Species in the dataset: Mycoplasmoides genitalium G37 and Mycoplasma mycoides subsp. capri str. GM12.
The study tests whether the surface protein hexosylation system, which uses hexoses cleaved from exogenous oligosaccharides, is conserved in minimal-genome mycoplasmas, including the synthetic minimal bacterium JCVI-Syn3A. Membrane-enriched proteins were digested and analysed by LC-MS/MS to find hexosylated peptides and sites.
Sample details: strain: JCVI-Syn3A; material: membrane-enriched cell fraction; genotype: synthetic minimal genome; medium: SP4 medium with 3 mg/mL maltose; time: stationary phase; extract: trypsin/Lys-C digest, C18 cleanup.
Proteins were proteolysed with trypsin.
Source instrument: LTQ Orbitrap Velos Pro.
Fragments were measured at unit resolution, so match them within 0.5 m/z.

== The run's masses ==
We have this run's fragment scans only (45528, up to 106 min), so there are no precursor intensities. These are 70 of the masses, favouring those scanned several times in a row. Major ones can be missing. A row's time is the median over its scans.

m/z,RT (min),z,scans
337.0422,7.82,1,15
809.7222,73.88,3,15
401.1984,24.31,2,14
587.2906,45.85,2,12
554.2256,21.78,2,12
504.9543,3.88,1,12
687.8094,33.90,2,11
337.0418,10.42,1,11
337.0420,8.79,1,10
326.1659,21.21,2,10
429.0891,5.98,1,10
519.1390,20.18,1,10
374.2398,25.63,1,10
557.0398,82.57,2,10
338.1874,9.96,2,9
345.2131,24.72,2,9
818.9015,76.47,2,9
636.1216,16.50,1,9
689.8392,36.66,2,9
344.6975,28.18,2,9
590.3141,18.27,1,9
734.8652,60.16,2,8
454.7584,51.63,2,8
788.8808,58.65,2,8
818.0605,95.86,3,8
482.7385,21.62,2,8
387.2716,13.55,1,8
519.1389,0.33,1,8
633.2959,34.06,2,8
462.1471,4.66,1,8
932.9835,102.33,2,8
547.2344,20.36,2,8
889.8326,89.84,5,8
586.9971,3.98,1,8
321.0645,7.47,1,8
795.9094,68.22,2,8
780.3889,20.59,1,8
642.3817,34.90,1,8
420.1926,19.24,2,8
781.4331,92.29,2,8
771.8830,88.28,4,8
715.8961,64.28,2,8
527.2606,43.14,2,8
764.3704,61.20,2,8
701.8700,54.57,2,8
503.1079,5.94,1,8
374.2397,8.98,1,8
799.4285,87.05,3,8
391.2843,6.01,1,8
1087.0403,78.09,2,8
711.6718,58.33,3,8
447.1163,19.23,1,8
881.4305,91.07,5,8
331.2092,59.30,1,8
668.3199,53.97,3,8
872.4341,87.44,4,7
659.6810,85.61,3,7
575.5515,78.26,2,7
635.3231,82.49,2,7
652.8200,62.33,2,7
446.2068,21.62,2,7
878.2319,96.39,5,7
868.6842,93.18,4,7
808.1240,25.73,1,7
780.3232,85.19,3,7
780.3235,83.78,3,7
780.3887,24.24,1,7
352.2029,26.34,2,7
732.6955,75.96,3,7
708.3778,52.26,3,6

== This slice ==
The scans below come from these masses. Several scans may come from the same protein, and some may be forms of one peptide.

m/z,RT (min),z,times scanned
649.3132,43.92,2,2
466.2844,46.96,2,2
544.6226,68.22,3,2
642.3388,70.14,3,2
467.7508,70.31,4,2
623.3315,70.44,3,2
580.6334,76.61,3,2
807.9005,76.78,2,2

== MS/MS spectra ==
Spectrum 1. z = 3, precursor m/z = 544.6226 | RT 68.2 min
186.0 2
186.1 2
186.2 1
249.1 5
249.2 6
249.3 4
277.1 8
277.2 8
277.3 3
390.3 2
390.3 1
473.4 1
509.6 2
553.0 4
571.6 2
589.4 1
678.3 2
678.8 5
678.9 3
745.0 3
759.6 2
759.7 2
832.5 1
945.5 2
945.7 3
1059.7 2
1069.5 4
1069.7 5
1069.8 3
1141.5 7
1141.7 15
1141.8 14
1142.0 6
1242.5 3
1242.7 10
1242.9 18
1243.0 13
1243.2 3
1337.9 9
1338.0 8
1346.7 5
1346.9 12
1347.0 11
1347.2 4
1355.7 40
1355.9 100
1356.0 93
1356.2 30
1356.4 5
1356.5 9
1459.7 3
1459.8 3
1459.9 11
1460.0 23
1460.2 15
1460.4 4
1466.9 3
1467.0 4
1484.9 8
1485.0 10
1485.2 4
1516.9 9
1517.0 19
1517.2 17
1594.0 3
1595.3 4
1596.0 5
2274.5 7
Peak annotations: no ion series assigned
Rank 1: no reliable match

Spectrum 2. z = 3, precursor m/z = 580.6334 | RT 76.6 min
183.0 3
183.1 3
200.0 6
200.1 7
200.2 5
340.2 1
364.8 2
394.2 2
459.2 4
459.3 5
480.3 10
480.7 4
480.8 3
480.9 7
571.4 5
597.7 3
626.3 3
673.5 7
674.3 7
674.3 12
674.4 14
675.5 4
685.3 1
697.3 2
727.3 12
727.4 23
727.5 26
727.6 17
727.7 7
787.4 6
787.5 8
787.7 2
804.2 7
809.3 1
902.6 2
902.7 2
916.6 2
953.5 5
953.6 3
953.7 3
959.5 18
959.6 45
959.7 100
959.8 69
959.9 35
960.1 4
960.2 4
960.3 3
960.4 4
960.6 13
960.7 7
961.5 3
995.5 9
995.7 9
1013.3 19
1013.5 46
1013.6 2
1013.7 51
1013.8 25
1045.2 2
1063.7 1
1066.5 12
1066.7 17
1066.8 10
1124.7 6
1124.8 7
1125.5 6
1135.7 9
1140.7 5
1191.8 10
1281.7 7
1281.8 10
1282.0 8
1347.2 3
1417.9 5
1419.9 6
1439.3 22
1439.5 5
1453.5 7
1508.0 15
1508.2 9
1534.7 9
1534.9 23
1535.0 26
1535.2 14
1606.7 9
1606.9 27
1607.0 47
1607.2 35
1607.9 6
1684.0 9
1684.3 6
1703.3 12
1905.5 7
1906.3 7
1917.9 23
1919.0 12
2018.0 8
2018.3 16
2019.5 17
Peak annotations:
mz,ion
459.3,y4
626.3,b5
674.4,y6
675.5,y6 isotope
727.5,b6
787.5,y7
804.2,b14++
916.6,y8
953.5,b8
995.7,y9-H2O
1013.7,y9
1066.7,b9
1135.7,b10-H2O
1281.8,b11
1508.0,b13
1607.0,b14
Rank 1: VHFELTPELSKPEVD
How sure: 0.90
Source protein: Glycerol kinase (glpK, Q6MTY7, Mycoplasma mycoides)

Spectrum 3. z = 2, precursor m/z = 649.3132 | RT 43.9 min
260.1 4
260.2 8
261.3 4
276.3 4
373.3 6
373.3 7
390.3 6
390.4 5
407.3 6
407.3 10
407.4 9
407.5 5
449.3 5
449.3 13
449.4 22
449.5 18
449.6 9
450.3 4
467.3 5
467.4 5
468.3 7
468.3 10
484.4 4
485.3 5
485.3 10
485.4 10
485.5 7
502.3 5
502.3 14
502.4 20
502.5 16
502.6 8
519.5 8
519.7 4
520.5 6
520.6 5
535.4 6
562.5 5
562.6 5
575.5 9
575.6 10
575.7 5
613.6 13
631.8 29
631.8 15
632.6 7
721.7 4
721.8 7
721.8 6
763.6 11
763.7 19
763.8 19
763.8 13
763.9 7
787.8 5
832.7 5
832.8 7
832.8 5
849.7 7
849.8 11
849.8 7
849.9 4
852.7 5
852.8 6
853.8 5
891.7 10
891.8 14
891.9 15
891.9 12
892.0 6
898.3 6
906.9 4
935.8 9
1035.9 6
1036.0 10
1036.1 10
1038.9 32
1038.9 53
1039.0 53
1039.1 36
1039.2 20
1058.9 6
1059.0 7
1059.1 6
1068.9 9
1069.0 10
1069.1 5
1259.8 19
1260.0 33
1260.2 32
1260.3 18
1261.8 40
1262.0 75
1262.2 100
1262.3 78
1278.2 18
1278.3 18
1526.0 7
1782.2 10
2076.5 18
Peak annotations: no ion series assigned
Rank 1: unidentified

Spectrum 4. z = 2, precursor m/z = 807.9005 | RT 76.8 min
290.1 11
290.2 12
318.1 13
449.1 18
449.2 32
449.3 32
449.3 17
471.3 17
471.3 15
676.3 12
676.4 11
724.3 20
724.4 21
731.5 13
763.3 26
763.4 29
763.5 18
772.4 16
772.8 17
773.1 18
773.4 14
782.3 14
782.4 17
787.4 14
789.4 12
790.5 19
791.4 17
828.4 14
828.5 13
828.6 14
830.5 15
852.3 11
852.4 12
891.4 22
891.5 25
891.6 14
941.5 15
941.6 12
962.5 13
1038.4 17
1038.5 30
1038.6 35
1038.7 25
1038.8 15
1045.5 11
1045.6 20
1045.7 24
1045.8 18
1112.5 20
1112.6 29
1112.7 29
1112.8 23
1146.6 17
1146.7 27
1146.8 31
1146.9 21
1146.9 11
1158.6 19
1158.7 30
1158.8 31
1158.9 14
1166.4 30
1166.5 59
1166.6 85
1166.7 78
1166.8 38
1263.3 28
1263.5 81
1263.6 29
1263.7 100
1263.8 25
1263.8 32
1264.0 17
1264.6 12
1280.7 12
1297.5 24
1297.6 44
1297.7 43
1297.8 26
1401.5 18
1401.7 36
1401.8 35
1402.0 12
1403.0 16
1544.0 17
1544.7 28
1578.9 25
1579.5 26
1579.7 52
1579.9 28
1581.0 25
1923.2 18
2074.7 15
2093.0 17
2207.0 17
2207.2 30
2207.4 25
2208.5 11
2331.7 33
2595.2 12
Peak annotations:
mz,ion
290.2,a2
318.1,b2
449.1,y4 or b3
676.3,y6
724.4,b5
763.4,y7
852.4,b6
891.5,y8
1038.6,y9
1166.6,y10
1280.7,y11-NH3
1297.6,y11
Rank 1: [Carbamidomethyl]-FLMQFQSNISQSK
How sure: 0.35
Source protein: Glycerol kinase (glpK, Q6MTY7, Mycoplasma mycoides), if the peptide is right

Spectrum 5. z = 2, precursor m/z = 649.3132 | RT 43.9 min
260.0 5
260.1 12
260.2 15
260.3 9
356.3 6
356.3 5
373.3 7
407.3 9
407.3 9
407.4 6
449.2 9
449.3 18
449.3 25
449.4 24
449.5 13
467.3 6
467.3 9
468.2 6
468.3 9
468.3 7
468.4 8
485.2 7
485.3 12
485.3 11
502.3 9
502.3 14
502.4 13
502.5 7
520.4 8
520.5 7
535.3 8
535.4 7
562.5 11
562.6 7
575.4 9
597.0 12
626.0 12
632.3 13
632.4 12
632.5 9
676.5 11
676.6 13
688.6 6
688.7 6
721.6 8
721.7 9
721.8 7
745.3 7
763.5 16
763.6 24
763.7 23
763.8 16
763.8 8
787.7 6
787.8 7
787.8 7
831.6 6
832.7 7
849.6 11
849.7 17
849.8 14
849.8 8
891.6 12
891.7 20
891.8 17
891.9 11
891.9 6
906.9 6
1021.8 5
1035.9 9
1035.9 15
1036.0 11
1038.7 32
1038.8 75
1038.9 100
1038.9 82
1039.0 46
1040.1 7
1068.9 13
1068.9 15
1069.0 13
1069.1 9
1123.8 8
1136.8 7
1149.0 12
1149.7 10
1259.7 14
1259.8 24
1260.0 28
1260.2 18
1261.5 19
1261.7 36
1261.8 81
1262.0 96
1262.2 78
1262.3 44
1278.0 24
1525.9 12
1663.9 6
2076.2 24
Peak annotations:
mz,ion
260.2,b2
407.3,b3
449.3,y4
535.3,b4
562.5,y5
676.6,y6
763.6,y7
831.6,b7-H2O
832.7,b7-NH3
849.7,b7
891.7,y8
1021.8,y9-NH3
1038.9,y9
Rank 1: MQFQSNISQSK
How sure: 0.80
Source protein: Glycerol kinase (glpK, Q6MTY7, Mycoplasma mycoides), if the peptide is right

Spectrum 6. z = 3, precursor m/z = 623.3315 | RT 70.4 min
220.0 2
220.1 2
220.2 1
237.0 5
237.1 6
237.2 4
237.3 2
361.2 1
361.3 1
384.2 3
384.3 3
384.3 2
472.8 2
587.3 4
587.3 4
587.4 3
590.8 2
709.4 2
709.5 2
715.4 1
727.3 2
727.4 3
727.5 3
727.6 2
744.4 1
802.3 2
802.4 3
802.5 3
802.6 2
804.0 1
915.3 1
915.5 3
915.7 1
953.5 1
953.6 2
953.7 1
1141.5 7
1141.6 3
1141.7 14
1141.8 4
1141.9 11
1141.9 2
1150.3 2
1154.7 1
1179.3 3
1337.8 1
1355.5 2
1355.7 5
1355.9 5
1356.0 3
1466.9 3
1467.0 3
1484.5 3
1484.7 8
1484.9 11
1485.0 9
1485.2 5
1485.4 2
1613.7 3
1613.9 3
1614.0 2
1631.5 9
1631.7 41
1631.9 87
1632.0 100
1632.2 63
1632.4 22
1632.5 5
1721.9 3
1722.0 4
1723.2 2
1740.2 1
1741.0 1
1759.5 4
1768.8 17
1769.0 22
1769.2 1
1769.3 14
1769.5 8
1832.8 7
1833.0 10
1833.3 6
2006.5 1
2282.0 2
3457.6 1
Compared with scan 2, the neutral mass is about 128.09 Da heavier. Shared peaks include that scan's b6 and b8. Moved by the same mass: scan 2's y4 to 587.3 (y5 here), y6 to 802.5 (y7 here), y7 to 915.5 (y8 here), y9 to 1141.7 (y10 here).
Peak annotations:
mz,ion
237.1,b2
361.3,y3
384.3,b3
587.3,y5
715.4,y6
727.4,b6
802.5,y7
915.5,y8
953.6,b8
1141.7,y10
1355.9,y12
1466.9,y13-H2O
1484.9,y13
1613.9,y14-H2O
1632.0,y14
1722.0,b15
1723.2,b15 isotope
1769.0,y15
Rank 1: VHFELTPELSKPEVDK
How sure: 0.99
Source protein: Glycerol kinase (glpK, Q6MTY7, Mycoplasma mycoides)

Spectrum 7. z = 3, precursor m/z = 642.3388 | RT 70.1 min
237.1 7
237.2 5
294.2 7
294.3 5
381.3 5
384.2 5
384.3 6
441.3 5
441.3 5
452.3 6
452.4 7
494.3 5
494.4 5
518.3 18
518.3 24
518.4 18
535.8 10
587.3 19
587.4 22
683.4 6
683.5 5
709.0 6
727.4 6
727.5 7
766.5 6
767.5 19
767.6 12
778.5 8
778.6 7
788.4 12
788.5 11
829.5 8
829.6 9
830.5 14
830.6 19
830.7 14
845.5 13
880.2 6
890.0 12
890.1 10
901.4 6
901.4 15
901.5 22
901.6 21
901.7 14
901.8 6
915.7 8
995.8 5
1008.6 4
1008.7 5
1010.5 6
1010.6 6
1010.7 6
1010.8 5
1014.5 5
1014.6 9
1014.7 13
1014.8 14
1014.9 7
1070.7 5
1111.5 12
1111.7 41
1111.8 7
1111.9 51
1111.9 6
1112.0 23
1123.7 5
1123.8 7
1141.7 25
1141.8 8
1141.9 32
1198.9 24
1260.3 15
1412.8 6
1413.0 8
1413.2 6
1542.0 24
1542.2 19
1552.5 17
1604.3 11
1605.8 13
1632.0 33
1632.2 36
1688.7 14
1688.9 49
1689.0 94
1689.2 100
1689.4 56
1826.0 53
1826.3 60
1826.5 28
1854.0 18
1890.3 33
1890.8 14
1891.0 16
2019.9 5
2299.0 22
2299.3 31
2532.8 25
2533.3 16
Peak annotations:
mz,ion
237.2,b2
294.3,y5++
384.3,b3
587.4,y5
683.4,b5
766.5,b6-H2O
890.0,b15++
915.7,y8
1010.6,b8
1123.8,b9
1141.9,y10
1542.0,y13
1689.2,y14
1826.3,y15
Rank 1: VHFE[Carbamidomethyl]LTPELSKPEVDK
How sure: 0.25
Next best: [Carbamidomethyl]-VHFELTPELSKPEVDK 0.05
The peaks do not settle the modification site.
Source protein: Glycerol kinase (glpK, Q6MTY7, Mycoplasma mycoides), if the peptide is right

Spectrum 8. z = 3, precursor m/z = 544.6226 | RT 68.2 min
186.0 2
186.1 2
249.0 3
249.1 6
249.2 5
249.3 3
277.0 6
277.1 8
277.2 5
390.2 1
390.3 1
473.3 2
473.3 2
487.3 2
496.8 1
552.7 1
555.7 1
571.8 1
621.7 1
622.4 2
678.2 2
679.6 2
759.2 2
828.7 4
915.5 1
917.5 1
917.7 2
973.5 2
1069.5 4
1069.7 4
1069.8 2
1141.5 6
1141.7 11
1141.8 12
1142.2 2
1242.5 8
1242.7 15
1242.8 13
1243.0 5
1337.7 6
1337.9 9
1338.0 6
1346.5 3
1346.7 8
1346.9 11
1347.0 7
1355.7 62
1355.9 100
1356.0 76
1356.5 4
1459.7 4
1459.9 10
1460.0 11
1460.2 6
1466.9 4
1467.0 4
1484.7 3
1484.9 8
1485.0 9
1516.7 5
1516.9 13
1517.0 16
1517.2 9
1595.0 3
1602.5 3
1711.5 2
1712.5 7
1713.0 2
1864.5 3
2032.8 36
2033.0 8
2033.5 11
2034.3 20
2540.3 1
Relative to scan 6, this peptide measures about 236.13 Da lighter. Recurring here: that scan's y8, y10, y12 and y13.
Peak annotations:
mz,ion
249.1,a2
277.1,b2
390.2,b3
915.5,y8
917.7,b8
1141.8,y10
1242.7,y11
1337.9,y12-H2O
1355.9,y12
1466.9,y13-H2O
1485.0,y13
Rank 1: FELTPELSKPEVDK
How sure: 0.99
Source protein: Glycerol kinase (glpK, Q6MTY7, Mycoplasma mycoides)

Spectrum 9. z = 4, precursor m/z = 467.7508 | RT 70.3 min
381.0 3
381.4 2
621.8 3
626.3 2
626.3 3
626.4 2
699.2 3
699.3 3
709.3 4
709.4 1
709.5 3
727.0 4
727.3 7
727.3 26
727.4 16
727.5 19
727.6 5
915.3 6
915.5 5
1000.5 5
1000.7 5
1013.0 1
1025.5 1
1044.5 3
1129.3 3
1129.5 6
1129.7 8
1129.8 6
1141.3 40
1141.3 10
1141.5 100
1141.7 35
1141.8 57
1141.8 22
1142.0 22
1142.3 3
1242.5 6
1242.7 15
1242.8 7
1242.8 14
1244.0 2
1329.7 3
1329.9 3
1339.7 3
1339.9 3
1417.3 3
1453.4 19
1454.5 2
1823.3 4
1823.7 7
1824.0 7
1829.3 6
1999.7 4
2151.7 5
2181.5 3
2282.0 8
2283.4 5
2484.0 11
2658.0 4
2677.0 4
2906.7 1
The same neutral mass as scan 6, at another charge and at about the same time. The peaks in common include that scan's b6, y8 and y10.
Peak annotations:
mz,ion
381.4,y10+++
621.8,y11++
626.3,b5
699.3,a6
709.3,b6-H2O
727.3,b6
915.3,y8
1044.5,y9
1141.5,y10
1242.7,y11
Rank 1: VHFELTPELSKPEVDK
How sure: 0.90
Source protein: Glycerol kinase (glpK, Q6MTY7, Mycoplasma mycoides)

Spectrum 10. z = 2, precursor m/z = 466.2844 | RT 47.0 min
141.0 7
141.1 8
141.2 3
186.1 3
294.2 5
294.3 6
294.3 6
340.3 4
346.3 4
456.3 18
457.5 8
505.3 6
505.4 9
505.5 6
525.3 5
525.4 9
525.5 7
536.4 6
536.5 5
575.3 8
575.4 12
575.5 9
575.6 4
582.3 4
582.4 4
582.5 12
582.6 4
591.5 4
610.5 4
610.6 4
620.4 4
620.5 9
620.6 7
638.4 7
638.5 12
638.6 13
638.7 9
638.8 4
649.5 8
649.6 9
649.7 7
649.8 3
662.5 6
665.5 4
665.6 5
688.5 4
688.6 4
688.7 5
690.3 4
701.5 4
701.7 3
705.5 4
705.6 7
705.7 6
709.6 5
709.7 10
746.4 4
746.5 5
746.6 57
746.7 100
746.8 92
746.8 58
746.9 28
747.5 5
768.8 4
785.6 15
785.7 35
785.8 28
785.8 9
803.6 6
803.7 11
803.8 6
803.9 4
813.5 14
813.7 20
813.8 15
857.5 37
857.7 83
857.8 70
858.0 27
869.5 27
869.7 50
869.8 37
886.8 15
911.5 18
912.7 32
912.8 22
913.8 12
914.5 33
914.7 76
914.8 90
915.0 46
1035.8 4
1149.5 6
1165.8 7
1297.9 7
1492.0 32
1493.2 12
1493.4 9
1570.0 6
Peak annotations:
mz,ion
294.3,y2
525.4,b4
536.5,y4
620.6,b5-H2O
638.6,b5
649.6,y5
746.7,y6
768.8,b6-NH3
785.7,b6
Rank 1: K[Carbamidomethyl]PIEIFK
How sure: 0.20
Next best: [Carbamidomethyl]-KPIEIFK 0.10
The peaks do not settle the modification site.
Source protein: Glycerol kinase (glpK, Q6MTY7, Mycoplasma mycoides), if the peptide is right

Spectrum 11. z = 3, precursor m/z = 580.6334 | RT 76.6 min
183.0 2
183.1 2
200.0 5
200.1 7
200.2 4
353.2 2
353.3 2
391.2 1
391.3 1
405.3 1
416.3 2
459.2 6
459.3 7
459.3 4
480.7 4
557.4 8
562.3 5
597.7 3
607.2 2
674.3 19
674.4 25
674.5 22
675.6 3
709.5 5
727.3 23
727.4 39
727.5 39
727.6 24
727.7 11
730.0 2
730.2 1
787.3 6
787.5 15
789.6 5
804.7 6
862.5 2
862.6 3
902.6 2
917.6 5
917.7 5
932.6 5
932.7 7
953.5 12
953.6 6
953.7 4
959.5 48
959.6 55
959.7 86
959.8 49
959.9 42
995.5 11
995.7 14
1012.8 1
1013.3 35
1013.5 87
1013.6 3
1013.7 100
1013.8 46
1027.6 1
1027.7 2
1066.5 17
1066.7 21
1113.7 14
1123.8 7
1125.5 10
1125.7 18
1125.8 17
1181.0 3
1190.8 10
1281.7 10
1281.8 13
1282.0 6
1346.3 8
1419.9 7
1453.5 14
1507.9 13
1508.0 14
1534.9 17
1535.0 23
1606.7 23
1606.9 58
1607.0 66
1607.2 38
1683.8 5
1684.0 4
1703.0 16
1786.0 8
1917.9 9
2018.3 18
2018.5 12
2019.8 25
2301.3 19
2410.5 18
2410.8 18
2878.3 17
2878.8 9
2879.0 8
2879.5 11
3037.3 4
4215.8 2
The same precursor as scan 2 and at about the same time. The peaks in common include scan 2's b9, b11, b13, b14, y4, y6, y7 and y9.
Peak annotations:
mz,ion
459.3,y4
674.4,y6
709.5,b6-H2O
727.4,b6
787.5,y7
953.5,b8
995.7,y9-H2O
1013.7,y9
1066.7,b9
1125.7,a10
1281.8,b11
1508.0,b13
1607.0,b14
Rank 1: VHFELTPELSKPEVD
How sure: 0.65
Source protein: Glycerol kinase (glpK, Q6MTY7, Mycoplasma mycoides), if the peptide is right

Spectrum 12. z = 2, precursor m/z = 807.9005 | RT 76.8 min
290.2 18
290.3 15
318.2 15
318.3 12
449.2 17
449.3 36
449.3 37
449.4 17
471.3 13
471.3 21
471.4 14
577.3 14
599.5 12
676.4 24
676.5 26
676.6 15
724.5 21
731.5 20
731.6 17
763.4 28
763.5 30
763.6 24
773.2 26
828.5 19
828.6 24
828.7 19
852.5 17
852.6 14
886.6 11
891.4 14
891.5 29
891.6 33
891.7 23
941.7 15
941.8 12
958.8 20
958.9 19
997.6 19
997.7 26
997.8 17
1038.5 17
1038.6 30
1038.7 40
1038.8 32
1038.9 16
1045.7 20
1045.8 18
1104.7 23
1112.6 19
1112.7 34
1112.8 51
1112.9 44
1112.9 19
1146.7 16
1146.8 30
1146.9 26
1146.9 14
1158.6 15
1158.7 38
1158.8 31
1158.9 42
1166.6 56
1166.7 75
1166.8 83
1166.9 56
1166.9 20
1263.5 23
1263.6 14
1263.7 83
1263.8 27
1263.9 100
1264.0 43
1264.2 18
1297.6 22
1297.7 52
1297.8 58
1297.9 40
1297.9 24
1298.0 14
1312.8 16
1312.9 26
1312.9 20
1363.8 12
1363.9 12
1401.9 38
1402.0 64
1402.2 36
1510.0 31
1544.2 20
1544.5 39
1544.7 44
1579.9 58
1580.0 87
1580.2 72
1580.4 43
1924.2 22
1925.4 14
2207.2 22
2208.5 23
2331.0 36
Peak annotations:
mz,ion
290.2,a2
318.2,b2
449.2,y4 or b3
577.3,b4
676.5,y6
724.5,b5
763.5,y7
852.5,b6
891.6,y8
1038.7,y9
1166.8,y10
1297.8,y11
1363.9,b11-H2O
Rank 1: [Carbamidomethyl]-FLMQFQSNISQSK
How sure: 0.35
Source protein: Glycerol kinase (glpK, Q6MTY7, Mycoplasma mycoides), if the peptide is right

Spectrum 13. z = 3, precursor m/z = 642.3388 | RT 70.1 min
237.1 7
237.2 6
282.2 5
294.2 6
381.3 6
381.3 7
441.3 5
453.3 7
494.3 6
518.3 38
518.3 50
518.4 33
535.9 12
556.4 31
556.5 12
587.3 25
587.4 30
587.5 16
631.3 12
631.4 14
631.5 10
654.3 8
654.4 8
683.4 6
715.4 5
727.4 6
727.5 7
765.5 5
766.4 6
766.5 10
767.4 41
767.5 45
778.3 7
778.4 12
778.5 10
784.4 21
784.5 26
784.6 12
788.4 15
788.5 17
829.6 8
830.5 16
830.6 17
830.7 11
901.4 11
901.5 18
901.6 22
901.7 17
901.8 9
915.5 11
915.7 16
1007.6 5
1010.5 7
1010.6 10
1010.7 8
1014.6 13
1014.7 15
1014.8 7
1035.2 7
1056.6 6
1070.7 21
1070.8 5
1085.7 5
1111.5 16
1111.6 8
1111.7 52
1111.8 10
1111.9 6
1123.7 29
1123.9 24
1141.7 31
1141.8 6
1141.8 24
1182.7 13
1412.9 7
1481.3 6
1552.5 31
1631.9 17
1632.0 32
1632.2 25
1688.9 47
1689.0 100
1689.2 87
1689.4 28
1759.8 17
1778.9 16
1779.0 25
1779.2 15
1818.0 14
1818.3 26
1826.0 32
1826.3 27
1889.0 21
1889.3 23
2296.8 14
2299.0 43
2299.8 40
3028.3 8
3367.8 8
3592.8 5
Peak annotations:
mz,ion
294.2,b2
381.3,y10+++
587.4,y5
683.4,b5
715.4,y6
766.5,b6-H2O
784.5,b6
915.7,y8
1010.6,b8
1123.7,b9
1141.7,y10
1182.7,a10
1632.0,y14
1779.0,b15
Rank 1: [Carbamidomethyl]-VHFELTPELSKPEVDK
How sure: 0.20
Next best: VHFE[Carbamidomethyl]LTPELSKPEVDK 0.10; VH[Carbamidomethyl]FELTPELSKPEVDK 0.10
The peaks do not settle the modification site.
Source protein: Glycerol kinase (glpK, Q6MTY7, Mycoplasma mycoides), if the peptide is right

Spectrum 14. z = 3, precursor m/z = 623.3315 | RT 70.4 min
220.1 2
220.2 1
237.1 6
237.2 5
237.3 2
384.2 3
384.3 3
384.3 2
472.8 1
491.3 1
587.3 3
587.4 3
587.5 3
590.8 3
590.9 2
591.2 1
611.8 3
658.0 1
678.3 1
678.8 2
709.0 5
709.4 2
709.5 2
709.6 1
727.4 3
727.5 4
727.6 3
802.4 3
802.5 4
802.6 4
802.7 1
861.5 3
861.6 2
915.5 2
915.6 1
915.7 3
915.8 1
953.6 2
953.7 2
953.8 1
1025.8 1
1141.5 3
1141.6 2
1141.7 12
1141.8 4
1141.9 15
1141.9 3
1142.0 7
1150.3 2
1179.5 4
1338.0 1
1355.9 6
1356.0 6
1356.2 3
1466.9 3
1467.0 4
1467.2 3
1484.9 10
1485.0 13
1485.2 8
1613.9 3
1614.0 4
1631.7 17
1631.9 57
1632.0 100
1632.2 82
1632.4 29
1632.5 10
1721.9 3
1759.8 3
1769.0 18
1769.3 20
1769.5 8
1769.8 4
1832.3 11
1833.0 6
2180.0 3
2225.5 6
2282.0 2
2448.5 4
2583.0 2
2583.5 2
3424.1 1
The same precursor as scan 6 and at about the same time. The peaks in common include scan 6's y5, y7, y8, y10, y12, y13, y14 and y15.
Peak annotations:
mz,ion
237.1,b2
384.3,b3
587.4,y5
709.5,b6-H2O
727.5,b6
802.5,y7
861.5,b15++
915.7,y8
953.7,b8
1141.9,y10
1356.0,y12
1467.0,y13-H2O
1485.0,y13
1614.0,y14-H2O
1632.0,y14
1721.9,b15
1769.3,y15
Rank 1: VHFELTPELSKPEVDK
How sure: 0.99
Source protein: Glycerol kinase (glpK, Q6MTY7, Mycoplasma mycoides)

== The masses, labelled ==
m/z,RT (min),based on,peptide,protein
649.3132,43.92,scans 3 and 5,MQFQSNISQSK (uncertain),"glpK, if the peptide is right"
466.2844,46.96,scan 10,K[Carbamidomethyl]PIEIFK (only a guess),"glpK, if the peptide is right"
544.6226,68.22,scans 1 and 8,FELTPELSKPEVDK,glpK
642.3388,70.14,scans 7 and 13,VHFE[Carbamidomethyl]LTPELSKPEVDK (only a guess),"glpK, if the peptide is right"
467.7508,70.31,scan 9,VHFELTPELSKPEVDK,glpK
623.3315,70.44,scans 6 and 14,VHFELTPELSKPEVDK,glpK
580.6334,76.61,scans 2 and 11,VHFELTPELSKPEVD,glpK
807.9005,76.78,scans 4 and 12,[Carbamidomethyl]-FLMQFQSNISQSK (only a guess),"glpK, if the peptide is right"

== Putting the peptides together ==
- Scans 2, 6, 8, 9 and 14: 3 peptides of Glycerol kinase (glpK, Q6MTY7, Mycoplasma mycoides). These scans cover residues 470-485 of its 505 residues. Scans 4, 5, 7, 10, 11, 12 and 13 may belong here too.